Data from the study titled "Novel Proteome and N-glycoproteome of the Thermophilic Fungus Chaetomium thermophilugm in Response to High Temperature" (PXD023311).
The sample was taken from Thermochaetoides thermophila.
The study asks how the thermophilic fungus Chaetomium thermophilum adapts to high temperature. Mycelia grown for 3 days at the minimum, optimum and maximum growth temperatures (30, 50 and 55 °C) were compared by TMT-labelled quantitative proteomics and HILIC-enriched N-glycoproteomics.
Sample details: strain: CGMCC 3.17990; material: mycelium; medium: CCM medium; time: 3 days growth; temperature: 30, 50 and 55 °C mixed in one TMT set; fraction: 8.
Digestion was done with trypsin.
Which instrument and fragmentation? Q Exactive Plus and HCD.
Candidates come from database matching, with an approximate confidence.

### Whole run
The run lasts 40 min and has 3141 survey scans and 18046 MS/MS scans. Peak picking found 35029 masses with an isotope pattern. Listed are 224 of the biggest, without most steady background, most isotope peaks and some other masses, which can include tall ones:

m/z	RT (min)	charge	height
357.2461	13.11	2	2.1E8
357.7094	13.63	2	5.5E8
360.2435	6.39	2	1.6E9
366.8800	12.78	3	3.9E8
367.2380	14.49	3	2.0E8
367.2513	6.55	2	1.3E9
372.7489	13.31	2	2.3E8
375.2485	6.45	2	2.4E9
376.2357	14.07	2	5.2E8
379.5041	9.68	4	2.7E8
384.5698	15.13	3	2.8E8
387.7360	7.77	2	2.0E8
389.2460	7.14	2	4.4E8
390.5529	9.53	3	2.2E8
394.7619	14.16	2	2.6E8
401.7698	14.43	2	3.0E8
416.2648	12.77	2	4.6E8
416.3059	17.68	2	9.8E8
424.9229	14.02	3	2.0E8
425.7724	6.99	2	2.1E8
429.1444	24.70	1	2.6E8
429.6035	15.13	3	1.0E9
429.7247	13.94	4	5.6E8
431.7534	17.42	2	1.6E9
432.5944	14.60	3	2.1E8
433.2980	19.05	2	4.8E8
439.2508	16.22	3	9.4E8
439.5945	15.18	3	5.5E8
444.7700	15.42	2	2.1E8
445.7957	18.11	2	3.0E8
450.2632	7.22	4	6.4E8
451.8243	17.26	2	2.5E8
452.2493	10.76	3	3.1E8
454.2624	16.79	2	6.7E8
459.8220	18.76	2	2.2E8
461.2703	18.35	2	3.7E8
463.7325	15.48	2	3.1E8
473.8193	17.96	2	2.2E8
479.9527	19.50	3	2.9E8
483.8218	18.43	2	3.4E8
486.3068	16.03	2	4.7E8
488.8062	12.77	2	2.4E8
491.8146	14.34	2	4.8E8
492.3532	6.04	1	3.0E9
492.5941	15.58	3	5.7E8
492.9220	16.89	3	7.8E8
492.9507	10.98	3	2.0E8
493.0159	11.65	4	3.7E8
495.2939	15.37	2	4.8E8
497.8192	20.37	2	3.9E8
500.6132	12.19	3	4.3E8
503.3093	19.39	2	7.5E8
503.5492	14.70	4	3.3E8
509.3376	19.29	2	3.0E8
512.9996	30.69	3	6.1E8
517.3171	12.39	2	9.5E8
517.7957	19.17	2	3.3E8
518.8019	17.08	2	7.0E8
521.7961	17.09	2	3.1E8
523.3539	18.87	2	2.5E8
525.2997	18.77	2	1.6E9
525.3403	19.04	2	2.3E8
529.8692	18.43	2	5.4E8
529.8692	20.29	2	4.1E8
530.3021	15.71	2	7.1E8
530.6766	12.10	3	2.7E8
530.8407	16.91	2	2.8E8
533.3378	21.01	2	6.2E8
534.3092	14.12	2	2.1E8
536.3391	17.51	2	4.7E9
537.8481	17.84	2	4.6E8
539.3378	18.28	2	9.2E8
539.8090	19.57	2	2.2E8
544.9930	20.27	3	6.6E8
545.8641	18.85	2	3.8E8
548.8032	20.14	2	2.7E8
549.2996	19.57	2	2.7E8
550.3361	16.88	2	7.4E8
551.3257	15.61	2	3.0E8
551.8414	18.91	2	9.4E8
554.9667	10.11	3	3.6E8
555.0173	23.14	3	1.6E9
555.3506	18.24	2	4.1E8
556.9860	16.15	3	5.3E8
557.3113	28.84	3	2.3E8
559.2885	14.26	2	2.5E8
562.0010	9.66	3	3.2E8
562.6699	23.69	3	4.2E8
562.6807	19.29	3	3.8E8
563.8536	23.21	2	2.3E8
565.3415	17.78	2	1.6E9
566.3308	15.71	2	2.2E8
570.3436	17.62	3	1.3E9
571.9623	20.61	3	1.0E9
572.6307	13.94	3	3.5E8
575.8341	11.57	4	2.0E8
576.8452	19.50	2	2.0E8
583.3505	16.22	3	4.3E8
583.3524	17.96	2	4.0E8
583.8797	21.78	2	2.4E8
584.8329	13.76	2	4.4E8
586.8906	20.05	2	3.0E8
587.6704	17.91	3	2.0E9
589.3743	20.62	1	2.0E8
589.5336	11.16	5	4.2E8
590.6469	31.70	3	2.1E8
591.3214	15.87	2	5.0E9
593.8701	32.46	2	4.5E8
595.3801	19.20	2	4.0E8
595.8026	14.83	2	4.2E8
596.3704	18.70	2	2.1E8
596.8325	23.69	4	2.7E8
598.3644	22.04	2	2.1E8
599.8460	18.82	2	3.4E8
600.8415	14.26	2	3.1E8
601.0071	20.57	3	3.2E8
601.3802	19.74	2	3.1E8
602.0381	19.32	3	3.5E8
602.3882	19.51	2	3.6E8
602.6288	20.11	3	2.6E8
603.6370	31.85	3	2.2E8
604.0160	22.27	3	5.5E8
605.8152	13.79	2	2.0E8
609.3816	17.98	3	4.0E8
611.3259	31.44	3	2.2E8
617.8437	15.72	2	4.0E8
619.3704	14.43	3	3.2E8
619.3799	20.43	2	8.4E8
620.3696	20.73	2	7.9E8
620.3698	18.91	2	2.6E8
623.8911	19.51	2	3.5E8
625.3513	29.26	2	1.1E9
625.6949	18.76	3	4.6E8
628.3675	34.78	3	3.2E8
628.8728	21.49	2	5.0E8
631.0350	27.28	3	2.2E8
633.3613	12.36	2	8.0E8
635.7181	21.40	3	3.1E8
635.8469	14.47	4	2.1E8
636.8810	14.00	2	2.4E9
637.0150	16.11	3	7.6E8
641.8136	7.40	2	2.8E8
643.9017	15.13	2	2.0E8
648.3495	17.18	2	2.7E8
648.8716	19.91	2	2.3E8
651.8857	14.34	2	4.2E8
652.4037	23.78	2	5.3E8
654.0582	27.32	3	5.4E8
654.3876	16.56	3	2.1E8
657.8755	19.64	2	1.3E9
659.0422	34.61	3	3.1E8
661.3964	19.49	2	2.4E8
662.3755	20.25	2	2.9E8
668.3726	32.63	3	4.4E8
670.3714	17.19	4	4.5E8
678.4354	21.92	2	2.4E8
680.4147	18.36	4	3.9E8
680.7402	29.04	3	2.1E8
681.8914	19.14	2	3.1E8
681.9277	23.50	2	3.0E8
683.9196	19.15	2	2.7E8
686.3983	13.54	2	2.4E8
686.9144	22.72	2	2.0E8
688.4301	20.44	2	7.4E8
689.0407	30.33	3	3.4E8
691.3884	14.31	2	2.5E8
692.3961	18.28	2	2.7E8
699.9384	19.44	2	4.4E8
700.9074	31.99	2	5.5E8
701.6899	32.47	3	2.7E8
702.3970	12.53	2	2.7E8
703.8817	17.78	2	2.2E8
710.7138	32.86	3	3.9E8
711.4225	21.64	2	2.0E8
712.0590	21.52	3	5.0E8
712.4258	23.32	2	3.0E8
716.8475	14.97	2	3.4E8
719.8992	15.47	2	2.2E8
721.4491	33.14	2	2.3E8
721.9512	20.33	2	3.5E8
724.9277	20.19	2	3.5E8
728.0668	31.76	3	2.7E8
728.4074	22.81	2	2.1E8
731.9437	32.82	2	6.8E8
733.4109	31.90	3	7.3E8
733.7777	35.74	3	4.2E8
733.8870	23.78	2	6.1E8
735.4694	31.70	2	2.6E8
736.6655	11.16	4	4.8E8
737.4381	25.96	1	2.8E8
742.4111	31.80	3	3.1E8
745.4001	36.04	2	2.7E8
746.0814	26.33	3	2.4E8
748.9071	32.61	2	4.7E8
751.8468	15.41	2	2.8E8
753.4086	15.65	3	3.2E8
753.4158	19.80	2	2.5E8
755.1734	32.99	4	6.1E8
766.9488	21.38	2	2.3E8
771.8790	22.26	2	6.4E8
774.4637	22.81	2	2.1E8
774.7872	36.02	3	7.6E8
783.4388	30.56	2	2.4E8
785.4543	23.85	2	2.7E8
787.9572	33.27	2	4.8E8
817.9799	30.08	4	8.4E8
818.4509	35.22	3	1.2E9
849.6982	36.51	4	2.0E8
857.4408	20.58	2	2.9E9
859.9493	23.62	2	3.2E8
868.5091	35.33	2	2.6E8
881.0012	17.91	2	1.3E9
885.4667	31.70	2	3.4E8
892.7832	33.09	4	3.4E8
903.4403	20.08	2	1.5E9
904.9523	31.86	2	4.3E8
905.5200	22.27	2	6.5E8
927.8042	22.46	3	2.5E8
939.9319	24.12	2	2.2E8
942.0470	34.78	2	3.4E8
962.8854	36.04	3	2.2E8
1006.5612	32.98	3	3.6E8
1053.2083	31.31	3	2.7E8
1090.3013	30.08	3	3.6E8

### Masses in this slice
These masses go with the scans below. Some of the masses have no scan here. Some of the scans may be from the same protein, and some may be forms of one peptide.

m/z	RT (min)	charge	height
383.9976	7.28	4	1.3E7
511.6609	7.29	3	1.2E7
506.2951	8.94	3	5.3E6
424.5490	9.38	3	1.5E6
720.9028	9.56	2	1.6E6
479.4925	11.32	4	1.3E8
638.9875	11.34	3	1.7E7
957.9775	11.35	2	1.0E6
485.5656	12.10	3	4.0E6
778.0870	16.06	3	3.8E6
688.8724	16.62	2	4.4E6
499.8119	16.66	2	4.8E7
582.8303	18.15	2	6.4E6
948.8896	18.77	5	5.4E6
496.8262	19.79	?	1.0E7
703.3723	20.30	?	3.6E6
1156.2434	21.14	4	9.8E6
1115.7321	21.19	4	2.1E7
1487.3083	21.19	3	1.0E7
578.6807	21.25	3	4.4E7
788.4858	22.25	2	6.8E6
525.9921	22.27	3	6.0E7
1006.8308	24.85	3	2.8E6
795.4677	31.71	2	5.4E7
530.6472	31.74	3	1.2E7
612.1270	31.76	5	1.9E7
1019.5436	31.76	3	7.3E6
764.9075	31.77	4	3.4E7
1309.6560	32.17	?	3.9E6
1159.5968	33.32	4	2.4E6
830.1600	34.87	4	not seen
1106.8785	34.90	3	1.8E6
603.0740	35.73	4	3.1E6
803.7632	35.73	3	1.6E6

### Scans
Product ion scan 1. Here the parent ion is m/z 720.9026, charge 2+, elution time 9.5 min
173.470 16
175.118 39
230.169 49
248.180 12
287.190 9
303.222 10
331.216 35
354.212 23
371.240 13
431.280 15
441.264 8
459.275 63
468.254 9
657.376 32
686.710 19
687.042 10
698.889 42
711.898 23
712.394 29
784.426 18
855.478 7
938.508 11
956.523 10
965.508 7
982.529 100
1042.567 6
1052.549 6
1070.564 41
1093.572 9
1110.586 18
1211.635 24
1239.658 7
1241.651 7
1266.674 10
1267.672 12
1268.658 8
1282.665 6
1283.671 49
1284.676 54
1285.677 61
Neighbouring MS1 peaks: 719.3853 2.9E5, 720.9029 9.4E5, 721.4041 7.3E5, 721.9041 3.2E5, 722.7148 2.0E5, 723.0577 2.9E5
Leading candidate: [+229.1629]-TQPTPTTNPVR (high, 99%)
Protein: RNI-like protein (CTHT_0063630, G0SEG1, Chaetomium thermophilum)
Fragment annotation: y1 at 175.118; cleaved tag at 230.169; a1 at 303.222; b1 at 331.216; y3-NH3 at 354.212; y3 at 371.240; a2 at 431.280; b2-H2O at 441.264; b2 at 459.275; y4-NH3 at 468.254; b4 at 657.376; precursor-H2O(2+) at 711.898; precursor-NH3(2+) at 712.394; y7 at 784.426; b6 at 855.478; b7-H2O at 938.508; b7 at 956.523; y9-NH3 at 965.508; y9 at 982.529; a8 at 1042.567; b8-H2O at 1052.549; b8 at 1070.564; y10 at 1110.586; b10 at 1266.674; b10 iso1 at 1267.672

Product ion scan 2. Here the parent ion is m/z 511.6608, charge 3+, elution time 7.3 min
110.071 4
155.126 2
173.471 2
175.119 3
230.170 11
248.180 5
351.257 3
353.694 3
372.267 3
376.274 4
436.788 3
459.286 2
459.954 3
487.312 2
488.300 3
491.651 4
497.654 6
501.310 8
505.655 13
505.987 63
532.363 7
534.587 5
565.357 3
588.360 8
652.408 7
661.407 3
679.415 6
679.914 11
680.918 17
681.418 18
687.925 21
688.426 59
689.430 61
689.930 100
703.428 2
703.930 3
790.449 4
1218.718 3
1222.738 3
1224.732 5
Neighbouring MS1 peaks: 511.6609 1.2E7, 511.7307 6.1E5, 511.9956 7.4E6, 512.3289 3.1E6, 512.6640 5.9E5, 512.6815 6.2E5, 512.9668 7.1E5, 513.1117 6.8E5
Leading candidate: [+229.1629]-K[+229.1629]REEGVK[+229.1629] (medium, 65%)
Protein: N-acetyltransferase-like protein (CTHT_0036120, G0S7A1, Chaetomium thermophilum), if the peptide is right
Fragment annotation: cleaved tag at 230.170; b2(2+) at 372.267; y1 at 376.274; b3(2+) at 436.788; b4(2+) at 501.310; precursor-H2O(3+) at 505.655; precursor-NH3(3+) at 505.987; y3 at 532.363; y4 at 661.407; y5 at 790.449

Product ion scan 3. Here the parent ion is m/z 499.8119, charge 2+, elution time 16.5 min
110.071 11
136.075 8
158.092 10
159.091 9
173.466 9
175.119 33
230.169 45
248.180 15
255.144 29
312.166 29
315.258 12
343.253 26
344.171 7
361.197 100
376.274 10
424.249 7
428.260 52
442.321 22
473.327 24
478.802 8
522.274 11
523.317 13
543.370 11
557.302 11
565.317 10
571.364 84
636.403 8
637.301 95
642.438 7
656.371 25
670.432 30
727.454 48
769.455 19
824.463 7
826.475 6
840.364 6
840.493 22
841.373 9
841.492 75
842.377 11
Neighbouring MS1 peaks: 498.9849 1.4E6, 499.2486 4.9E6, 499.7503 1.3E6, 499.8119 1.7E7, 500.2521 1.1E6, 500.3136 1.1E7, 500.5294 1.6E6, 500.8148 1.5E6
Leading candidate: [+229.1629]-LVEVGPR (high, 99%)
Protein: hydroxymethylglutaryl-CoA lyase (CTHT_0015700, G0S221, Chaetomium thermophilum)
Fragment annotation: y1-NH3 at 158.092; y1 at 175.119; cleaved tag at 230.169; y2-NH3 at 255.144; y3-NH3 at 312.166; a1 at 315.258; b1 at 343.253; y4 at 428.260; b2 at 442.321; a3 at 543.370; y5 at 557.302; b3 at 571.364; a4 at 642.438; y6 at 656.371; b4 at 670.432; b5 at 727.454

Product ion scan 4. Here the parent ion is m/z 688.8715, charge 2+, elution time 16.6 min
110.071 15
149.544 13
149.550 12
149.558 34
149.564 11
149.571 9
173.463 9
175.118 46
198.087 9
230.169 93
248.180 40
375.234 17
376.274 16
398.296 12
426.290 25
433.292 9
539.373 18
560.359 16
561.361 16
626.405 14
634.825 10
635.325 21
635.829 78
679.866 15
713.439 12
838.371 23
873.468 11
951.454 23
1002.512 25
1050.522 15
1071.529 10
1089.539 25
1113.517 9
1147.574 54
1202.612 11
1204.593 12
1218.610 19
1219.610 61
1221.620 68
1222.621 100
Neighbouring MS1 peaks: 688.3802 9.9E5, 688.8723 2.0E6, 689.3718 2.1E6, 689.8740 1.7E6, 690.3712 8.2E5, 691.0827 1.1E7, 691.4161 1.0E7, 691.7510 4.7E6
Leading candidate: [+229.1629]-PVLSSC[+57.0215]ESIR (high, 99%)
Protein: N-acetyltransferase-like protein (CTHT_0036120, G0S7A1, Chaetomium thermophilum)
Fragment annotation: y1 at 175.118; cleaved tag at 230.169; y3 at 375.234; a2 at 398.296; b2 at 426.290; b3 at 539.373; b4 at 626.405; precursor-H2O(2+) at 679.866; b5 at 713.439; y7 at 838.371; b6 at 873.468; y8 at 951.454; b7 at 1002.512; y9 at 1050.522; b8-H2O at 1071.529; b8 at 1089.539

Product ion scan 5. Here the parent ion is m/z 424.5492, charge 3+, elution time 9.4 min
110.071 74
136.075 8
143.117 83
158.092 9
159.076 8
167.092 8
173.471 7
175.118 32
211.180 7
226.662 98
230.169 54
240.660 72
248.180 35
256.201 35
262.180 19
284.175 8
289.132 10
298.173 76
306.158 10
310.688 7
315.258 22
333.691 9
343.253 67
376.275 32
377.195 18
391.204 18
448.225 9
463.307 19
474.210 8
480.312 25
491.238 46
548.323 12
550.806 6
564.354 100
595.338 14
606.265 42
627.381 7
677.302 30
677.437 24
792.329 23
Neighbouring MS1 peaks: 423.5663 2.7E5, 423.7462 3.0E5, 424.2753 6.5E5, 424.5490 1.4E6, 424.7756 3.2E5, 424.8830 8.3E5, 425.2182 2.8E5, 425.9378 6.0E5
Leading candidate: [+229.1629]-LHDADNAMR (high, 99%)
Protein: Vps41 beta-propeller domain-containing protein (CTHT_0020120, G0S390, Chaetomium thermophilum)
Fragment annotation: imm(H) at 110.071; y1-NH3 at 158.092; y1 at 175.118; cleaved tag at 230.169; b2(2+) at 240.660; y2-NH3 at 289.132; b3(2+) at 298.173; y2 at 306.158; a1 at 315.258; b4(2+) at 333.691; b1 at 343.253; y3 at 377.195; b5(2+) at 391.204; b6(2+) at 448.225; y4-NH3 at 474.210; b2 at 480.312; y4 at 491.238; b3 at 595.338; y5 at 606.265; y6 at 677.302; y7 at 792.329

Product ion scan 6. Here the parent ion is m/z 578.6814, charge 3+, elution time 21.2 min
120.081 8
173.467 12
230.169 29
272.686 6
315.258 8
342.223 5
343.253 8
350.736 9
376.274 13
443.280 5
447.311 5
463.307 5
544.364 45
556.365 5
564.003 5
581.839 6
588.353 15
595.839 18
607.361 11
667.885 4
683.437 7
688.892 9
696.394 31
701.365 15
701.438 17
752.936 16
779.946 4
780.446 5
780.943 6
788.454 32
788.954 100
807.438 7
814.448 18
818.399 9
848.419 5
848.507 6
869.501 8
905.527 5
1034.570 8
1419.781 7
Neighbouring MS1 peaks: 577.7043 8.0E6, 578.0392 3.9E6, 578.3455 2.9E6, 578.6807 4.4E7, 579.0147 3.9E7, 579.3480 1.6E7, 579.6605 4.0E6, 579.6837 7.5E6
Leading candidate: [+229.1629]-IGSTIFGERPAK[+229.1629] (high, 99%)
Protein: Pyridoxal phosphate homeostasis protein (CTHT_0007390, G0RYP2, Chaetomium thermophilum)
Fragment annotation: imm(F) at 120.081; cleaved tag at 230.169; y3(2+) at 272.686; a1 at 315.258; y4-NH3(2+) at 342.223; b1 at 343.253; y4(2+) at 350.736; y1 at 376.274; y2 at 447.311; y3 at 544.364; b4 at 588.353; b9(2+) at 595.839; y10(2+) at 667.885; y11(2+) at 696.394; b5 at 701.438; b6 at 848.507; y6-NH3 at 869.501; b7 at 905.527; b8 at 1034.570

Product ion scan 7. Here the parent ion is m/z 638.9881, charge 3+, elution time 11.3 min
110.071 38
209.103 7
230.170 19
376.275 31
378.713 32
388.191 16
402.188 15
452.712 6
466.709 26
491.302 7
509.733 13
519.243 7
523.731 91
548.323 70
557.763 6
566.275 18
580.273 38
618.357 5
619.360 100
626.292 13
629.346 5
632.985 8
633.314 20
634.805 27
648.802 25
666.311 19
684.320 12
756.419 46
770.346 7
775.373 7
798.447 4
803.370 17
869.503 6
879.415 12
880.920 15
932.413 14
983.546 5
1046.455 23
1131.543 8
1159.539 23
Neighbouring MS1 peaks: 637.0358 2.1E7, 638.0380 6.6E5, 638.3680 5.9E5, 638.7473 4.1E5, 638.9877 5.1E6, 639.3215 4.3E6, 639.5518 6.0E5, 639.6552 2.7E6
Leading candidate: [+229.1629]-EC[+57.0215]FHENLHAGDK[+229.1629] (high, 99%)
Protein: GOLD domain-containing protein (CTHT_0058050, G0SCQ4, Chaetomium thermophilum)
Fragment annotation: imm(H) at 110.071; internal HA at 209.103; cleaved tag at 230.170; y1 at 376.275; y5(2+) at 378.713; b4(2+) at 402.188; b5(2+) at 466.709; y2 at 491.302; b2 at 519.243; b6(2+) at 523.731; y3 at 548.323; b7(2+) at 580.273; y4 at 619.360; precursor-H2O(3+) at 632.985; precursor-NH3(3+) at 633.314; b8(2+) at 648.802; b3 at 666.311; b9(2+) at 684.320; y5 at 756.419; b11(2+) at 770.346; a4 at 775.373; b4 at 803.370; y6 at 869.503; b5 at 932.413; y7 at 983.546; b6 at 1046.455; a7 at 1131.543; b7 at 1159.539

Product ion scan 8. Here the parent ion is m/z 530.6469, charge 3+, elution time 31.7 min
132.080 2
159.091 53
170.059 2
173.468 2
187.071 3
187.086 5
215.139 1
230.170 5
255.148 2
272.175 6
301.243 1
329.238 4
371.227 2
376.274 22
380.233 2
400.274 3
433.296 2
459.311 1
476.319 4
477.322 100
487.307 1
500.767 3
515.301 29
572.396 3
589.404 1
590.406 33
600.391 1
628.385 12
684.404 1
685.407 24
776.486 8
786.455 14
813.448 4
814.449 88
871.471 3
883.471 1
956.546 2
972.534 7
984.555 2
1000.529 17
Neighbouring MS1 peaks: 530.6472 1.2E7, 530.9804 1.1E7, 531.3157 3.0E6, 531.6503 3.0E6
Leading candidate: [+229.1629]-VADIGEWITK[+229.1629] (high, 99%)
Protein: hydroxymethylglutaryl-CoA lyase (CTHT_0015700, G0S221, Chaetomium thermophilum)
Fragment annotation: imm(W) at 159.091; internal AD at 187.071; internal IT at 215.139; cleaved tag at 230.170; a1 at 301.243; b1 at 329.238; y1 at 376.274; y4-NH3(2+) at 380.233; b2 at 400.274; y2-H2O at 459.311; y2 at 477.322; a3 at 487.307; b3 at 515.301; y3-H2O at 572.396; y3 at 590.406; a4 at 600.391; b4 at 628.385; b5 at 685.407; y4 at 776.486; a6 at 786.455; b6 at 814.449; a7 at 972.534; b7 at 1000.529

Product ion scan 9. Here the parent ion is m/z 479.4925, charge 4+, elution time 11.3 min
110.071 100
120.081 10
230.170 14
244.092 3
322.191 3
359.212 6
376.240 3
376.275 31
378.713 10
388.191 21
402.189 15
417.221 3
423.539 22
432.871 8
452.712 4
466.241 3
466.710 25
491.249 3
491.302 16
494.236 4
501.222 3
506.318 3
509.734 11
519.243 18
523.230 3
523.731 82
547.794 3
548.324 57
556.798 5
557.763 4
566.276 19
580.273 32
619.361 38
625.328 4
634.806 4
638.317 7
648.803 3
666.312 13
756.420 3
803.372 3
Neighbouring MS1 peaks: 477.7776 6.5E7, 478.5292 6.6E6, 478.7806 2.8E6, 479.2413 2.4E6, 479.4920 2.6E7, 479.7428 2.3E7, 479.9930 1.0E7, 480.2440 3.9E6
Same neutral mass as scan 7, at another charge and at about the same time. The peaks in common include that scan's b7(2+), b8(2+), y1, y2, y3, y4, y5 and y5(2+).
Leading candidate: [+229.1629]-EC[+57.0215]FHENLHAGDK[+229.1629] (high, 99%)
Protein: GOLD domain-containing protein (CTHT_0058050, G0SCQ4, Chaetomium thermophilum)
Fragment annotation: imm(H) at 110.071; imm(F) at 120.081; cleaved tag at 230.170; internal EN at 244.092; b1 at 359.212; y1 at 376.275; y5(2+) at 378.713; b4(2+) at 402.189; y9(3+) at 417.221; b8(3+) at 432.871; y10(3+) at 466.241; b5(2+) at 466.710; a2 at 491.249; y2 at 491.302; internal HENL at 494.236; b2 at 519.243; b6(2+) at 523.731; y8-H2O(2+) at 547.794; y3 at 548.324; y8(2+) at 556.798; b7(2+) at 580.273; y4 at 619.361; y9(2+) at 625.328; a3 at 638.317; b8(2+) at 648.803; b3 at 666.312; y5 at 756.420; b4 at 803.372

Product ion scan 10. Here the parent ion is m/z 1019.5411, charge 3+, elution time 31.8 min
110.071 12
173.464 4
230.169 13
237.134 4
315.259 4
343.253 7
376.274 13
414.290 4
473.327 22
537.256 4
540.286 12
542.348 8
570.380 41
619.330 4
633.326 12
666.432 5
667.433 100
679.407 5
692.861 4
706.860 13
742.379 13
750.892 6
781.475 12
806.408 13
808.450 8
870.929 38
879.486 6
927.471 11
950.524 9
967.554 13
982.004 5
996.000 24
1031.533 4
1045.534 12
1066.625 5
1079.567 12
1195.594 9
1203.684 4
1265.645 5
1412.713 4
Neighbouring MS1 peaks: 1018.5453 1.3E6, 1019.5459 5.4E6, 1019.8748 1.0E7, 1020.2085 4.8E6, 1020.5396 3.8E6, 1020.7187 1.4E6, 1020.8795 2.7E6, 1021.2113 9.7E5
Leading candidate: [+229.1629]-IAQHEAAEWFAQEIHVWNPPPK[+229.1629] (high, 99%)
Protein: N-acetyltransferase-like protein (CTHT_0036120, G0S7A1, Chaetomium thermophilum)
Fragment annotation: imm(H) at 110.071; cleaved tag at 230.169; internal HV at 237.134; a1 at 315.259; b1 at 343.253; y1 at 376.274; b2 at 414.290; y2 at 473.327; internal HVWN at 537.256; b8(2+) at 540.286; b3 at 542.348; y3 at 570.380; b9(2+) at 633.326; y4 at 667.433; b4 at 679.407; b10(2+) at 706.860; b11(2+) at 742.379; y5 at 781.475; b12(2+) at 806.408; b5 at 808.450; b13(2+) at 870.929; b6 at 879.486; b14(2+) at 927.471; b7 at 950.524; y6 at 967.554; b15(2+) at 996.000; b16(2+) at 1045.534; y7 at 1066.625; b8 at 1079.567; b18(2+) at 1195.594; y8 at 1203.684; b9 at 1265.645; b10 at 1412.713

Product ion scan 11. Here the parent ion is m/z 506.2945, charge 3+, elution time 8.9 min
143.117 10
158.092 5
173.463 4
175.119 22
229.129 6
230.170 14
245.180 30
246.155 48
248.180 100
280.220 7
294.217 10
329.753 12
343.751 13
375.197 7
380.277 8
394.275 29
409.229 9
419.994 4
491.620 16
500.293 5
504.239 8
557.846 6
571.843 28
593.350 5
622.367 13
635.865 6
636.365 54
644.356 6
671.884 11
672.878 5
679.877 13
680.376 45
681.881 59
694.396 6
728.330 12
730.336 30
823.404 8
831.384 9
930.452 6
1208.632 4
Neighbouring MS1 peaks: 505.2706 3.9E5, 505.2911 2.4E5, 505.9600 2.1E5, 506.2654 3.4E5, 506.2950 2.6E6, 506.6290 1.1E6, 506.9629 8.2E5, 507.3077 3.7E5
Leading candidate: [+229.1629]-K[+229.1629]VTPEEEAR (high, 99%)
Protein: DNA replication licensing factor MCM4 (CTHT_0057150, G0SCG6, Chaetomium thermophilum)
Fragment annotation: y1-NH3 at 158.092; y1 at 175.119; y2-NH3 at 229.129; cleaved tag at 230.170; y2 at 246.155; b1(2+) at 294.217; b2(2+) at 343.751; y3 at 375.197; b3(2+) at 394.275; precursor-H2O(3+) at 500.293; y4 at 504.239; b6(2+) at 571.843; b7(2+) at 636.365; b8(2+) at 671.884; y6 at 730.336; y7 at 831.384; y8 at 930.452

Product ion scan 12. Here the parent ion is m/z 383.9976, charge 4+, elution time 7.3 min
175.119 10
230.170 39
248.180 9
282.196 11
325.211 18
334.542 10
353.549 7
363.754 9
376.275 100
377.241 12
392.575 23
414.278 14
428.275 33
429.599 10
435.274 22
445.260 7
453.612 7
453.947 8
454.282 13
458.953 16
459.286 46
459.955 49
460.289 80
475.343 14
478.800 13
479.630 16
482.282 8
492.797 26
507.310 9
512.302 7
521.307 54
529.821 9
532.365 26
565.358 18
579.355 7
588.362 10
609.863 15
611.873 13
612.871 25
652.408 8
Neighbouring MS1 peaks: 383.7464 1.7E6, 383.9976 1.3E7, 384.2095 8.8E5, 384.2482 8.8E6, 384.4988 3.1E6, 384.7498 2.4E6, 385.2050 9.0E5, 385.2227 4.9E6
Leading candidate: [+229.1629]-K[+229.1629]REEGVK[+229.1629] (low, 45%)
Protein: N-acetyltransferase-like protein (CTHT_0036120, G0S7A1, Chaetomium thermophilum), if the peptide is right
Fragment annotation: cleaved tag at 230.170; b4(3+) at 334.542; b5(3+) at 353.549; b2-NH3(2+) at 363.754; y1 at 376.275; b3-NH3(2+) at 428.275; y2 at 475.343; b4-NH3(2+) at 492.797; b5-NH3(2+) at 521.307; b5(2+) at 529.821; y3 at 532.365; b6(2+) at 579.355

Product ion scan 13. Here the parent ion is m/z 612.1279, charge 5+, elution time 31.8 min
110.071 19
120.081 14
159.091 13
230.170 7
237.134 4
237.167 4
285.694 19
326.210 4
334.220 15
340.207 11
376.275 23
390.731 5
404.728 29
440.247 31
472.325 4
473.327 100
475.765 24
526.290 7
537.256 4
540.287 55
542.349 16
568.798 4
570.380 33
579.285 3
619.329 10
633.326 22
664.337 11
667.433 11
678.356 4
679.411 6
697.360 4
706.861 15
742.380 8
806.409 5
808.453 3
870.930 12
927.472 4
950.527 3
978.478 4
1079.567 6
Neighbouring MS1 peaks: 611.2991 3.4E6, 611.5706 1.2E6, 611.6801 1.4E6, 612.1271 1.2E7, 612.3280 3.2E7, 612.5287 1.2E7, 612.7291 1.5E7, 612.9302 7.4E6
Same neutral mass as scan 10, in a different charge state and at about the same time. The peaks in common include scan 10's b11(2+), b12(2+), b13(2+), b14(2+), y1, y2, y3 and y4.
Leading candidate: [+229.1629]-IAQHEAAEWFAQEIHVWNPPPK[+229.1629] (high, 99%)
Protein: N-acetyltransferase-like protein (CTHT_0036120, G0S7A1, Chaetomium thermophilum)
Fragment annotation: imm(H) at 110.071; imm(F) at 120.081; imm(W) at 159.091; cleaved tag at 230.170; internal HV at 237.134; y2(2+) at 237.167; y3(2+) at 285.694; y4(2+) at 334.220; b4(2+) at 340.207; y1 at 376.275; b5(2+) at 404.728; b6(2+) at 440.247; y2 at 473.327; b7(2+) at 475.765; internal HVWN at 537.256; b8(2+) at 540.287; b3 at 542.349; y3 at 570.380; b9(2+) at 633.326; b15(3+) at 664.337; y4 at 667.433; b4 at 679.411; b16(3+) at 697.360; b10(2+) at 706.861; b11(2+) at 742.380; b12(2+) at 806.409; b5 at 808.453; b13(2+) at 870.930; b14(2+) at 927.472; b7 at 950.527; b8 at 1079.567

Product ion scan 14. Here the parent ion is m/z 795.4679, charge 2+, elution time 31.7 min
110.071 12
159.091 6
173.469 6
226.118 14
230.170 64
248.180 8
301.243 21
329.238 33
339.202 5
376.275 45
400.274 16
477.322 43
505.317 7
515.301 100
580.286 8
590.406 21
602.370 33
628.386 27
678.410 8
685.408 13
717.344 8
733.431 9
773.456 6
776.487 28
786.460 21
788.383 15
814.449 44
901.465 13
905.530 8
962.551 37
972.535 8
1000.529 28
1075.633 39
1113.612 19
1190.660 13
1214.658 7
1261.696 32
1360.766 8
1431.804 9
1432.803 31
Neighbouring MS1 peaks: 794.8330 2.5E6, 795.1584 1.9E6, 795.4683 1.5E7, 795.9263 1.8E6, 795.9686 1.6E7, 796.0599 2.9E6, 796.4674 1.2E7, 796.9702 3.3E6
Same neutral mass as scan 8, in a different charge state and at about the same time. The peaks in common include scan 8's b4, b5, b6, b7, y1, y2, y3 and y4.
Leading candidate: [+229.1629]-VADIGEWITK[+229.1629] (high, 99%)
Protein: hydroxymethylglutaryl-CoA lyase (CTHT_0015700, G0S221, Chaetomium thermophilum)
Fragment annotation: imm(W) at 159.091; cleaved tag at 230.170; a1 at 301.243; b1 at 329.238; y1 at 376.275; b2 at 400.274; y2 at 477.322; b3 at 515.301; y3 at 590.406; b4 at 628.386; b5 at 685.408; y4 at 776.487; precursor-H2O(2+) at 786.460; b6 at 814.449; y5 at 905.530; y6 at 962.551; a7 at 972.535; b7 at 1000.529; y7 at 1075.633; b8 at 1113.612; y8 at 1190.660; b9 at 1214.658; y9 at 1261.696

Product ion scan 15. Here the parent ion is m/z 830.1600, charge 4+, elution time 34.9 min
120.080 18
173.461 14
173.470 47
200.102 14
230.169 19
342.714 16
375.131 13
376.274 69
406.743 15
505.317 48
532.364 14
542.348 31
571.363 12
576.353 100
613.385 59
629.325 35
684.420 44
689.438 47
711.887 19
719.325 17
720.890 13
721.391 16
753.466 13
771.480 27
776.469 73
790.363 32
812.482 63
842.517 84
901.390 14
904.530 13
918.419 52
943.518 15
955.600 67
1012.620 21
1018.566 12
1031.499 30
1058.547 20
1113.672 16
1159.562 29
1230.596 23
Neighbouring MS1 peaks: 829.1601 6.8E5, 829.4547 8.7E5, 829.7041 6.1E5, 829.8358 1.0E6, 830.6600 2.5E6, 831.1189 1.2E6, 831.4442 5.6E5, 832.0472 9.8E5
Leading candidate: [+229.1629]-QAIAAQMDQAADMAELSLAQIQANNAMNR (fairly high, 90%)
Protein: Uncharacterized protein (CTHT_0011070, G0S0S5, Chaetomium thermophilum)
Fragment annotation: cleaved tag at 230.169; internal QMD at 375.131; b3 at 542.348; b4 at 613.385; b5 at 684.420; y6 at 719.325; y7 at 790.363; b6 at 812.482; y8-NH3 at 901.390; y8 at 918.419; b7 at 943.518; y9 at 1031.499; b8 at 1058.547; y10 at 1159.562; y11 at 1230.596

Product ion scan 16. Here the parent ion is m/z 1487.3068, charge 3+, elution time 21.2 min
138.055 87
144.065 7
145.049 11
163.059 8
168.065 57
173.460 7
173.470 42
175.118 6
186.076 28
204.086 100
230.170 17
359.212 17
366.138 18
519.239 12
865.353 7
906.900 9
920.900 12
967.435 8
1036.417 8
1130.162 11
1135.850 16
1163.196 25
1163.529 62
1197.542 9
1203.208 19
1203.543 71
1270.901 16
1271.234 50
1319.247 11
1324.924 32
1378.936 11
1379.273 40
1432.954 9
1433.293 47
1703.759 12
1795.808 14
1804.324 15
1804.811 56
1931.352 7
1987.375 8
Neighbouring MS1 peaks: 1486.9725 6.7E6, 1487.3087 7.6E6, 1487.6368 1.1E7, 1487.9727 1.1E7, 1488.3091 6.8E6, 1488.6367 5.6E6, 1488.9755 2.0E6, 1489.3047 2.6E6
Leading candidate: [+229.1629]-EC[+57.0215]WC[+57.0215]GNSYAPTREPN[+1054.3700]TTLASVANC[+57.0215]NFR isolated at M+1 (fairly high, 90%)
Protein: WSC domain-containing protein (CTHT_0037010, G0S7P0, Chaetomium thermophilum)
Fragment annotation: oxonium HexNAc fragment at 138.055; oxonium HexNAc fragment at 144.065; oxonium HexNAc-2H2O at 168.065; y1 at 175.118; oxonium HexNAc-H2O at 186.076; oxonium HexNAc at 204.086; cleaved tag at 230.170; b1 at 359.212; oxonium HexHexNAc at 366.138; b2 at 519.239; b4 at 865.353; b13(2+) at 920.900; y8 at 967.435; b6 at 1036.417; Y1(3+) at 1203.208; Y1(3+) iso1 at 1203.543; Y2(3+) at 1270.901; Y2(3+) iso1 at 1271.234; Y3(3+) at 1324.924; Y4(3+) at 1378.936; Y4(3+) iso1 at 1379.273; Y5(3+) at 1432.954; Y5(3+) iso1 at 1433.293; Y1(2+) at 1804.324; Y1(2+) iso1 at 1804.811

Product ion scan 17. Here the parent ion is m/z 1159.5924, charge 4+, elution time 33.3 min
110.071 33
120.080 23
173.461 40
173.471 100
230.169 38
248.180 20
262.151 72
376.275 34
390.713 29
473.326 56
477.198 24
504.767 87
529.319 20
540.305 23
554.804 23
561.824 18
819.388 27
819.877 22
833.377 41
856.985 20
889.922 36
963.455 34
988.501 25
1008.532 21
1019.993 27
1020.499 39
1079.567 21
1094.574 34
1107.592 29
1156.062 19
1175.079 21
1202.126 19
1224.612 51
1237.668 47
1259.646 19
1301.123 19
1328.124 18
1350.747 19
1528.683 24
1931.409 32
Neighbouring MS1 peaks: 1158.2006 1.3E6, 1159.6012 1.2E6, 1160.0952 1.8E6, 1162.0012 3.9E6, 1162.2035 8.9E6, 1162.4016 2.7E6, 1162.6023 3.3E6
Leading candidate: [+229.1629]-FM[+15.9949]NLYEAGGGDQHLFIGPVGVPTYDFTLIN[+0.9840]GVINHEPK[+229.1629] (fairly high, 85%)
Protein: WSC domain-containing protein (CTHT_0037010, G0S7P0, Chaetomium thermophilum)
Fragment annotation: imm(H) at 110.071; imm(F) at 120.080; cleaved tag at 230.169; y1 at 376.275; y2 at 473.326; internal PTYD at 477.198; y8(2+) at 561.824; b13(2+) at 833.377; b14(2+) at 889.922; b15(2+) at 963.455; b16(2+) at 1019.993; b16(2+) iso1 at 1020.499; y17(2+) at 1094.574; b20(2+) at 1175.079; b21(2+) at 1224.612; y9 at 1237.668; y10 at 1350.747; b12 at 1528.683

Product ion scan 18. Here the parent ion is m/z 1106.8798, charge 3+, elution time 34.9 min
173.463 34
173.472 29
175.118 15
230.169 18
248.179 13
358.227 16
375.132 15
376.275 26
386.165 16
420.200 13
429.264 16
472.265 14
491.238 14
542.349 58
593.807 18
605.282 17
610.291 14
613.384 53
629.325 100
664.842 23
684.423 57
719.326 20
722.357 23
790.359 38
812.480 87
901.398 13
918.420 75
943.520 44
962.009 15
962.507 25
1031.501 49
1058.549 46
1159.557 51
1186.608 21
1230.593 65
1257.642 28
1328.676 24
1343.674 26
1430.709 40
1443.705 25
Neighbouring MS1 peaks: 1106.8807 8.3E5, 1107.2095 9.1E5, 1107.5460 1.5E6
Leading candidate: [+229.1629]-QAIAAQMDQAADMAELSLAQIQANNAMNR isolated at M+1 (high, 99%)
Protein: Uncharacterized protein (CTHT_0011070, G0S0S5, Chaetomium thermophilum)
Fragment annotation: y1 at 175.118; cleaved tag at 230.169; b1 at 358.227; internal QMD at 375.132; internal DQAA at 386.165; y3 at 420.200; b2 at 429.264; y4 at 491.238; b3 at 542.349; y5 at 605.282; b4 at 613.384; b5 at 684.423; y6 at 719.326; y7 at 790.359; b6 at 812.480; y8-NH3 at 901.398; y8 at 918.420; b7 at 943.520; y9 at 1031.501; b8 at 1058.549; y10 at 1159.557; b9 at 1186.608; y11 at 1230.593; b10 at 1257.642; b11 at 1328.676; y12 at 1343.674; y13 at 1430.709; b12 at 1443.705

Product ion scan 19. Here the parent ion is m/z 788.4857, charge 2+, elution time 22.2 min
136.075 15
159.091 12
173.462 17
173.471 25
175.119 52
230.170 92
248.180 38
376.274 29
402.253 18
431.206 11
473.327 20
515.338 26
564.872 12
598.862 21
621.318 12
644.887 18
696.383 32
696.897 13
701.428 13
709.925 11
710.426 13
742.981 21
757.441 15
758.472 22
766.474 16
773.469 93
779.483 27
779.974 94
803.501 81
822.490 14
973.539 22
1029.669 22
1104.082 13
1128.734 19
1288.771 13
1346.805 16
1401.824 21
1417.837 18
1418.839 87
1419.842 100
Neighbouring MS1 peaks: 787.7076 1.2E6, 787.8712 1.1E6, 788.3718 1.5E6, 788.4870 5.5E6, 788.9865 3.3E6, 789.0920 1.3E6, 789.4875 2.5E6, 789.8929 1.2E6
Leading candidate: [+229.1629]-TK[+229.1629]DLLVC[+57.0215]LR (high, 99%)
Protein: hydroxymethylglutaryl-CoA lyase (CTHT_0015700, G0S221, Chaetomium thermophilum)
Fragment annotation: y1 at 175.119; cleaved tag at 230.170; y3-NH3 at 431.206; b5(2+) at 515.338; b6(2+) at 564.872; b7(2+) at 644.887; b8(2+) at 701.428; y6 at 773.469; precursor-H2O(2+) at 779.483; precursor-NH3(2+) at 779.974; b3 at 803.501; b5 at 1029.669; b6 at 1128.734; b7 at 1288.771

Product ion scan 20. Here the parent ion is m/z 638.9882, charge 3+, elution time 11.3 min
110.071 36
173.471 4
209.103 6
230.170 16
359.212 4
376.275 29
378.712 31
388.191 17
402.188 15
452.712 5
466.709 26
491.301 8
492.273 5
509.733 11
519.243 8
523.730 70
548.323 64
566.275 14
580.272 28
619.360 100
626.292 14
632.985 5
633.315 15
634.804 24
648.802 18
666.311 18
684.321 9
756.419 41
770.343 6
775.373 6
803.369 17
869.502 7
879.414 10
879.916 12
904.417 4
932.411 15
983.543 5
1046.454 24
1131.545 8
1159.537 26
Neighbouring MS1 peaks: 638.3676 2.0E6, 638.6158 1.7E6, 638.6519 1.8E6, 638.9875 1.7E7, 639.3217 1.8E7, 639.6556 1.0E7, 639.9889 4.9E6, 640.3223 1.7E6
The same precursor as scan 7 and at about the same time. Shared peaks include that scan's y1, y2, y3, y4, y5, y5(2+), y6 and y7.
Leading candidate: [+229.1629]-EC[+57.0215]FHENLHAGDK[+229.1629] (high, 99%)
Protein: GOLD domain-containing protein (CTHT_0058050, G0SCQ4, Chaetomium thermophilum)
Fragment annotation: imm(H) at 110.071; internal HA at 209.103; cleaved tag at 230.170; b1 at 359.212; y1 at 376.275; y5(2+) at 378.712; b4(2+) at 402.188; b5(2+) at 466.709; y2 at 491.301; y7(2+) at 492.273; b2 at 519.243; b6(2+) at 523.730; y3 at 548.323; b7(2+) at 580.272; y4 at 619.360; precursor-H2O(3+) at 632.985; precursor-NH3(3+) at 633.315; b8(2+) at 648.802; b3 at 666.311; b9(2+) at 684.321; y5 at 756.419; b11(2+) at 770.343; a4 at 775.373; b4 at 803.369; y6 at 869.502; a5 at 904.417; b5 at 932.411; y7 at 983.543; b6 at 1046.454; a7 at 1131.545; b7 at 1159.537

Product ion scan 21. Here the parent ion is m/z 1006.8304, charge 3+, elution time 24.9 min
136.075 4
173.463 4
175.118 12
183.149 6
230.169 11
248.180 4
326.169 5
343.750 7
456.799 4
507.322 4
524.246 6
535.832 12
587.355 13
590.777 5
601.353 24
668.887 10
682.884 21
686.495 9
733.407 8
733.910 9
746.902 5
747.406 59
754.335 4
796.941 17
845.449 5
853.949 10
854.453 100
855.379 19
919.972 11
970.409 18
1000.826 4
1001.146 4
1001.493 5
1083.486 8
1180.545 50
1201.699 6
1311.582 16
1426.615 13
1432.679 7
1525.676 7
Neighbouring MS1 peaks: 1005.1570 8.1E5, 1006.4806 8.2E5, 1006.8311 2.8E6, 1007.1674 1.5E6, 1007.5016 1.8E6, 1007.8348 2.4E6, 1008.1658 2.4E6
Leading candidate: [+229.1629]-VK[+229.1629]PETGMYEVDMPIDTTEAYDR (high, 99%)
Protein: DNA-directed RNA polymerase-like protein (CTHT_0037150, G0S7V7, Chaetomium thermophilum)
Fragment annotation: imm(Y) at 136.075; y1 at 175.118; cleaved tag at 230.169; internal PID at 326.169; b2(2+) at 343.750; b4(2+) at 456.799; b5(2+) at 507.322; y4 at 524.246; b6(2+) at 535.832; y10(2+) at 590.777; b7(2+) at 601.353; b8(2+) at 682.884; b2 at 686.495; b9(2+) at 747.406; y6 at 754.335; b10(2+) at 796.941; b11-H2O(2+) at 845.449; b11(2+) at 854.453; y7 at 855.379; b12(2+) at 919.972; y8 at 970.409; precursor-H2O(3+) at 1000.826; precursor-NH3(3+) at 1001.146; y9 at 1083.486; y10 at 1180.545; b7 at 1201.699; y11 at 1311.582; y12 at 1426.615; y13 at 1525.676

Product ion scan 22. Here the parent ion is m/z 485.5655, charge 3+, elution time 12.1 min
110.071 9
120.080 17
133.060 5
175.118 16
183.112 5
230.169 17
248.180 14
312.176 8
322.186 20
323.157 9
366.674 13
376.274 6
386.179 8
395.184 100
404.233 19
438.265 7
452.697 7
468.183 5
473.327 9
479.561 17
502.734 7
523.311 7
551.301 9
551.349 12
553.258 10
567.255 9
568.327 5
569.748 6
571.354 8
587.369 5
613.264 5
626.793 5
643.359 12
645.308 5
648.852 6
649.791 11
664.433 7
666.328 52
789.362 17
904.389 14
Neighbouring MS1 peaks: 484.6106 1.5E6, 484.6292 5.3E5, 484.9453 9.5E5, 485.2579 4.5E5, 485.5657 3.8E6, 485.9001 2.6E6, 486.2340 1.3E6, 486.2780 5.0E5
Leading candidate: [+229.1629]-SSFDGSH[+57.0215]EFR (fairly high, 85%)
Protein: WSC domain-containing protein (CTHT_0037010, G0S7P0, Chaetomium thermophilum)
Fragment annotation: imm(H) at 110.071; imm(F) at 120.080; y1 at 175.118; cleaved tag at 230.169; y2 at 322.186; y4(2+) at 323.157; y5(2+) at 366.674; y6-H2O(2+) at 386.179; y6(2+) at 395.184; b2 at 404.233; y7(2+) at 452.697; internal GSH[+57.0215]E at 468.183; precursor-H2O(3+) at 479.561; b7(2+) at 502.734; a3 at 523.311; b3 at 551.301; b8(2+) at 567.255; y9(2+) at 569.748; y4 at 645.308; b4 at 666.328; y6 at 789.362; y7 at 904.389

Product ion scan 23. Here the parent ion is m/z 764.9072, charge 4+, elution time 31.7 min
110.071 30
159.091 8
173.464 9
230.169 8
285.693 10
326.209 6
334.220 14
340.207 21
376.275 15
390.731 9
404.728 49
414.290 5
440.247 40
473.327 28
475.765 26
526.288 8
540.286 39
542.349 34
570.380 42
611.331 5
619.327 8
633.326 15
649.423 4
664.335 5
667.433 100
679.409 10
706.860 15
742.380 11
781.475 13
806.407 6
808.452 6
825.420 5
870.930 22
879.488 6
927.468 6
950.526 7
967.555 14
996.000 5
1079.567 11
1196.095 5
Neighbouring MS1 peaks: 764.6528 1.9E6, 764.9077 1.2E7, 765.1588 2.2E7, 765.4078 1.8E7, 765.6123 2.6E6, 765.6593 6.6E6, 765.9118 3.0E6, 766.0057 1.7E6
The same neutral mass as scan 10, in a different charge state and at about the same time. Shared peaks include that scan's b14(2+), b15(2+), y1, y2, y3, y4, y5 and y6.
Leading candidate: [+229.1629]-IAQHEAAEWFAQEIHVWNPPPK[+229.1629] (high, 99%)
Protein: N-acetyltransferase-like protein (CTHT_0036120, G0S7A1, Chaetomium thermophilum)
Fragment annotation: imm(H) at 110.071; imm(W) at 159.091; cleaved tag at 230.169; y3(2+) at 285.693; y4(2+) at 334.220; b4(2+) at 340.207; y1 at 376.275; b5(2+) at 404.728; b2 at 414.290; b6(2+) at 440.247; y2 at 473.327; b7(2+) at 475.765; b8(2+) at 540.286; b3 at 542.349; y3 at 570.380; b9(2+) at 633.326; y4-H2O at 649.423; b15(3+) at 664.335; y4 at 667.433; b4 at 679.409; b10(2+) at 706.860; b11(2+) at 742.380; y5 at 781.475; b12(2+) at 806.407; b5 at 808.452; b13(2+) at 870.930; b6 at 879.488; b14(2+) at 927.468; b7 at 950.526; y6 at 967.555; b15(2+) at 996.000; b8 at 1079.567

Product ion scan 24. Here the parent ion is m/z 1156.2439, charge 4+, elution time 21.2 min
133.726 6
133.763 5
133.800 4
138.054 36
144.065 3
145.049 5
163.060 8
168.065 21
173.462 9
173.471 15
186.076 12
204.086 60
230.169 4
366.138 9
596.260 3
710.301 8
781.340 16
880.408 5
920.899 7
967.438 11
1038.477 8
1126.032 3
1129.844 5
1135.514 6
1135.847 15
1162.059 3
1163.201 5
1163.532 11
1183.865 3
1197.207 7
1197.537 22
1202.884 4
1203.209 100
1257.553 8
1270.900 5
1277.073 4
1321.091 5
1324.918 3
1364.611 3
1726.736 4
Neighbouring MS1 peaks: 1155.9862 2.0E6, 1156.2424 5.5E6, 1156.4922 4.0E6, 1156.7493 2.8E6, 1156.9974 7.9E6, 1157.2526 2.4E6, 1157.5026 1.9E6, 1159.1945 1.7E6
Leading candidate: [+229.1629]-EC[+57.0215]WC[+57.0215]GNSYAPTREPN[+1216.4229]TTLASVANC[+57.0215]NFR isolated at M+1 (fairly high, 90%)
Protein: WSC domain-containing protein (CTHT_0037010, G0S7P0, Chaetomium thermophilum)
Fragment annotation: oxonium HexNAc fragment at 138.054; oxonium HexNAc fragment at 144.065; oxonium HexNAc-2H2O at 168.065; oxonium HexNAc-H2O at 186.076; oxonium HexNAc at 204.086; cleaved tag at 230.169; oxonium HexHexNAc at 366.138; y4 at 596.260; y5 at 710.301; y6 at 781.340; y7 at 880.408; b13(2+) at 920.899; y8 at 967.438; y9 at 1038.477; Y0(3+) at 1135.514; Y0(3+) iso1 at 1135.847; Y1(3+) at 1203.209; Y2(3+) at 1270.900; Y3(3+) at 1324.918

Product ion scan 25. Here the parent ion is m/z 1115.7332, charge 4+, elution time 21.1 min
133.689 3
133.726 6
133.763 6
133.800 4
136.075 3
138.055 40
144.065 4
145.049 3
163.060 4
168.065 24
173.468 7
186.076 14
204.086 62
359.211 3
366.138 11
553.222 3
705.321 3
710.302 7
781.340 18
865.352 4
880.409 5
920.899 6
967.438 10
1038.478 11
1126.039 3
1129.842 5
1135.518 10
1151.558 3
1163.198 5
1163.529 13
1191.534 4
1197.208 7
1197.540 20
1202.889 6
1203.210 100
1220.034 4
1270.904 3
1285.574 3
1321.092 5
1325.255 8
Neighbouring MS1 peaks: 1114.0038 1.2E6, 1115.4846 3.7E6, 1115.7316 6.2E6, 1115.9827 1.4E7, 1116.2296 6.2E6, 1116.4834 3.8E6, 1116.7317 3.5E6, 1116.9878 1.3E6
Leading candidate: [+229.1629]-EC[+57.0215]WC[+57.0215]GNSYAPTREPN[+1054.3700]TTLASVANC[+57.0215]NFR isolated at M+1 (fairly high, 90%)
Protein: WSC domain-containing protein (CTHT_0037010, G0S7P0, Chaetomium thermophilum)
Fragment annotation: imm(Y) at 136.075; oxonium HexNAc fragment at 138.055; oxonium HexNAc fragment at 144.065; oxonium HexNAc-2H2O at 168.065; oxonium HexNAc-H2O at 186.076; oxonium HexNAc at 204.086; b1 at 359.211; oxonium HexHexNAc at 366.138; b3 at 705.321; y5 at 710.302; y6 at 781.340; b4 at 865.352; y7 at 880.409; b13(2+) at 920.899; y8 at 967.438; y9 at 1038.478; Y0(3+) at 1135.518; y10 at 1151.558; Y1(3+) at 1203.210; Y2(3+) at 1270.904

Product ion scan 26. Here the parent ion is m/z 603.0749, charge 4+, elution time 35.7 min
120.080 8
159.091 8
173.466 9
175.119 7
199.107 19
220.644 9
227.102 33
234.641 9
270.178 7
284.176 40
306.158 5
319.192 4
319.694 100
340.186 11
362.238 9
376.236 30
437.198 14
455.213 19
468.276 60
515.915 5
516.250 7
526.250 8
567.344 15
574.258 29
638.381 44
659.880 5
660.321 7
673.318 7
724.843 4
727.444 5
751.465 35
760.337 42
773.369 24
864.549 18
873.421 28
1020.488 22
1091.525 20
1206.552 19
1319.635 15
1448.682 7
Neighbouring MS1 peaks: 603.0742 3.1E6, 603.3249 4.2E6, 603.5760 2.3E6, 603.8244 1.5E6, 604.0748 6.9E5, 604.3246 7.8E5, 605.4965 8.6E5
Leading candidate: [+229.1629]-THVALLPELDAFLWHMMR (high, 99%)
Protein: N-acetyltransferase-like protein (CTHT_0036120, G0S7A1, Chaetomium thermophilum)
Fragment annotation: imm(F) at 120.080; imm(W) at 159.091; y1 at 175.119; internal PE-CO at 199.107; internal PE at 227.102; b2(2+) at 234.641; b3(2+) at 284.176; y2 at 306.158; b4(2+) at 319.694; internal LPE at 340.186; b5(2+) at 376.236; y3 at 437.198; internal PELD at 455.213; b2 at 468.276; y12(3+) at 515.915; y12(3+) iso1 at 516.250; internal PELDA at 526.250; b3 at 567.344; y4 at 574.258; b4 at 638.381; b10(2+) at 659.880; y10(2+) at 660.321; internal PELDAF at 673.318; y11(2+) at 724.843; b5 at 751.465; y5 at 760.337; y12(2+) at 773.369; b6 at 864.549; y6 at 873.421; y7 at 1020.488; y8 at 1091.525; y9 at 1206.552; y10 at 1319.635; y11 at 1448.682

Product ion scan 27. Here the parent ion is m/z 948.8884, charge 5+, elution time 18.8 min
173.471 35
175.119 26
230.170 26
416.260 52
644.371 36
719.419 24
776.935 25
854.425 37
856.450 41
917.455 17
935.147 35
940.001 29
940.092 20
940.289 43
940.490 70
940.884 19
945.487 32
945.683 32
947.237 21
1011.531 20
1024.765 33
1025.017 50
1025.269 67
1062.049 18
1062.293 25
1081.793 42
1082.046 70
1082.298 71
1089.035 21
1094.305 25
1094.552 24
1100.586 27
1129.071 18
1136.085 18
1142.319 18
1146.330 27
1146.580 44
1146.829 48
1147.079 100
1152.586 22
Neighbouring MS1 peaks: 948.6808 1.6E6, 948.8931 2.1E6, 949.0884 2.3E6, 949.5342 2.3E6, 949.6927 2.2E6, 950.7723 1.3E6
Leading candidate: [+229.1629]-HEAPTRPTQTETEPTEAAFQAPTRPRPVTVEEVPDIDLQR isolated at M+1 (low, 60%)
Protein: Uncharacterized protein (CTHT_0055590, G0SC19, Chaetomium thermophilum), if the peptide is right
Fragment annotation: y1 at 175.119; cleaved tag at 230.170; y3 at 416.260; y5 at 644.371; b13(2+) at 854.425; y7 at 856.450; y25(3+) at 945.487; y27(3+) at 1011.531; b18(2+) at 1089.035; y19-NH3(2+) at 1100.586

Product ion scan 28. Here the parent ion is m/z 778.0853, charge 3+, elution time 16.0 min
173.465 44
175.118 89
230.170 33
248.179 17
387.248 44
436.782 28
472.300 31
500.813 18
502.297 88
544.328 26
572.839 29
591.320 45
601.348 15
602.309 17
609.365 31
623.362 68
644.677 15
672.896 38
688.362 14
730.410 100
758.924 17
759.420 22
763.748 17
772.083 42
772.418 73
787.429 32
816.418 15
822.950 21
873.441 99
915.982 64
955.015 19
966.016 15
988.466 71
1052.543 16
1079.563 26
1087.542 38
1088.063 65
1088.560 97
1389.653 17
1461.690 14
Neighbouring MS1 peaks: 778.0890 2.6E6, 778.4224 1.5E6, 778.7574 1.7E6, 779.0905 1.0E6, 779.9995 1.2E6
Leading candidate: [+229.1629]-GK[+229.1629]EVAGSGTVDGGAADLVDR (high, 99%)
Protein: DNA-directed RNA polymerase-like protein (CTHT_0037150, G0S7V7, Chaetomium thermophilum)
Fragment annotation: y1 at 175.118; cleaved tag at 230.170; b3(2+) at 387.248; b4(2+) at 436.782; b5(2+) at 472.300; b6(2+) at 500.813; y4 at 502.297; b7(2+) at 544.328; b8(2+) at 572.839; b9(2+) at 623.362; b10(2+) at 672.896; y6 at 688.362; b11(2+) at 730.410; b12(2+) at 758.924; b12(2+) iso1 at 759.420; precursor-H2O(3+) at 772.083; precursor-NH3(3+) at 772.418; b13(2+) at 787.429; y8 at 816.418; b14(2+) at 822.950; y9 at 873.441; b16(2+) at 915.982; y10 at 988.466; b19(2+) at 1079.563; y11 at 1087.542; y15 at 1389.653

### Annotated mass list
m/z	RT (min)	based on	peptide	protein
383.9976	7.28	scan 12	[+229.1629]-K[+229.1629]REEGVK[+229.1629] (only a guess)	N-acetyltransferase-like protein (G0S7A1), if the peptide is right
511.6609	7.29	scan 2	[+229.1629]-K[+229.1629]REEGVK[+229.1629] (uncertain)	N-acetyltransferase-like protein (G0S7A1), if the peptide is right
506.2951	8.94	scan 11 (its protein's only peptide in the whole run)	[+229.1629]-K[+229.1629]VTPEEEAR	DNA replication licensing factor MCM4 (G0SCG6) (rests on one peptide)
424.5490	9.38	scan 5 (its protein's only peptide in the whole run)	[+229.1629]-LHDADNAMR	Vps41 beta-propeller domain-containing protein (G0S390) (rests on one peptide)
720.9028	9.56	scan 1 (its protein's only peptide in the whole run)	[+229.1629]-TQPTPTTNPVR	RNI-like protein (G0SEG1) (rests on one peptide)
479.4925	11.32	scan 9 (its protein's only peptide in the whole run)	[+229.1629]-EC[+57.0215]FHENLHAGDK[+229.1629]	GOLD domain-containing protein (G0SCQ4) (rests on one peptide)
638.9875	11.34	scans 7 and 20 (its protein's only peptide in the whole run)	[+229.1629]-EC[+57.0215]FHENLHAGDK[+229.1629]	GOLD domain-containing protein (G0SCQ4) (rests on one peptide)
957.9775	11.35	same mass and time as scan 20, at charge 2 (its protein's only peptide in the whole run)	[+229.1629]-EC[+57.0215]FHENLHAGDK[+229.1629]	GOLD domain-containing protein (G0SCQ4) (rests on one peptide)
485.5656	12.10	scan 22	[+229.1629]-SSFDGSH[+57.0215]EFR	WSC domain-containing protein (G0S7P0)
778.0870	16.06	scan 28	[+229.1629]-GK[+229.1629]EVAGSGTVDGGAADLVDR	DNA-directed RNA polymerase-like protein (G0S7V7)
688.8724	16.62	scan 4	[+229.1629]-PVLSSC[+57.0215]ESIR	N-acetyltransferase-like protein (G0S7A1)
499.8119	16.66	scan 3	[+229.1629]-LVEVGPR	hydroxymethylglutaryl-CoA lyase (G0S221)
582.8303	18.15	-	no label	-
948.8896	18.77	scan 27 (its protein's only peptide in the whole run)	[+229.1629]-HEAPTRPTQTETEPTEAAFQAPTRPRPVTVEEVPDIDLQR isolated at M+1 (uncertain)	Uncharacterized protein (G0SC19), if the peptide is right (rests on one peptide)
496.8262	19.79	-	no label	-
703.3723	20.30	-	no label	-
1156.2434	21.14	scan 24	[+229.1629]-EC[+57.0215]WC[+57.0215]GNSYAPTREPN[+1216.4229]TTLASVANC[+57.0215]NFR isolated at M+1	WSC domain-containing protein (G0S7P0)
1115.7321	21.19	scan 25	[+229.1629]-EC[+57.0215]WC[+57.0215]GNSYAPTREPN[+1054.3700]TTLASVANC[+57.0215]NFR isolated at M+1	WSC domain-containing protein (G0S7P0)
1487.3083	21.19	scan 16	[+229.1629]-EC[+57.0215]WC[+57.0215]GNSYAPTREPN[+1054.3700]TTLASVANC[+57.0215]NFR isolated at M+1	WSC domain-containing protein (G0S7P0)
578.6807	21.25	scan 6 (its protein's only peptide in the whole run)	[+229.1629]-IGSTIFGERPAK[+229.1629]	Pyridoxal phosphate homeostasis protein (G0RYP2) (rests on one peptide)
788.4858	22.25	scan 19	[+229.1629]-TK[+229.1629]DLLVC[+57.0215]LR	hydroxymethylglutaryl-CoA lyase (G0S221)
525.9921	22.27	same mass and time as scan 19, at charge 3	[+229.1629]-TK[+229.1629]DLLVC[+57.0215]LR	hydroxymethylglutaryl-CoA lyase (G0S221)
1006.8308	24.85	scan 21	[+229.1629]-VK[+229.1629]PETGMYEVDMPIDTTEAYDR	DNA-directed RNA polymerase-like protein (G0S7V7)
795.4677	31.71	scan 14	[+229.1629]-VADIGEWITK[+229.1629]	hydroxymethylglutaryl-CoA lyase (G0S221)
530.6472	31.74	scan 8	[+229.1629]-VADIGEWITK[+229.1629]	hydroxymethylglutaryl-CoA lyase (G0S221)
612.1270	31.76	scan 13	[+229.1629]-IAQHEAAEWFAQEIHVWNPPPK[+229.1629]	N-acetyltransferase-like protein (G0S7A1)
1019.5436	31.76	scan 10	[+229.1629]-IAQHEAAEWFAQEIHVWNPPPK[+229.1629]	N-acetyltransferase-like protein (G0S7A1)
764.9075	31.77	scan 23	[+229.1629]-IAQHEAAEWFAQEIHVWNPPPK[+229.1629]	N-acetyltransferase-like protein (G0S7A1)
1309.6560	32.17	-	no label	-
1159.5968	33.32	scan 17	[+229.1629]-FM[+15.9949]NLYEAGGGDQHLFIGPVGVPTYDFTLIN[+0.9840]GVINHEPK[+229.1629]	WSC domain-containing protein (G0S7P0)
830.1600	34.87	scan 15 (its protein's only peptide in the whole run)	[+229.1629]-QAIAAQMDQAADMAELSLAQIQANNAMNR	Uncharacterized protein (G0S0S5) (rests on one peptide)
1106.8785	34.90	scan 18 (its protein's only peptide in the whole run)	[+229.1629]-QAIAAQMDQAADMAELSLAQIQANNAMNR isolated at M+1	Uncharacterized protein (G0S0S5) (rests on one peptide)
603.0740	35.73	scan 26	[+229.1629]-THVALLPELDAFLWHMMR	N-acetyltransferase-like protein (G0S7A1)
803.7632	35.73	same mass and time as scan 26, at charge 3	[+229.1629]-THVALLPELDAFLWHMMR	N-acetyltransferase-like protein (G0S7A1)

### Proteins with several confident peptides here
- Scans 3, 8, 14 and 19: 3 peptides of hydroxymethylglutaryl-CoA lyase (CTHT_0015700, G0S221, Chaetomium thermophilum). These scans cover residues 65-71, 276-284 and 362-371 of its 398 residues.
- Scans 4, 10, 13, 23 and 26: 3 peptides of N-acetyltransferase-like protein (CTHT_0036120, G0S7A1, Chaetomium thermophilum). These scans cover residues 110-119, 247-264 and 338-359 of its 406 residues. Scans 2 and 12 may belong here too.
- Scans 16, 17, 22, 24 and 25: 3 peptides of WSC domain-containing protein (CTHT_0037010, G0S7P0, Chaetomium thermophilum). These scans cover residues 52-89, 155-164 and 291-317 of its 350 residues.
- Scans 21 and 28: 2 peptides of DNA-directed RNA polymerase-like protein (CTHT_0037150, G0S7V7, Chaetomium thermophilum). These scans cover residues 64-85 and 315-334 of its 363 residues.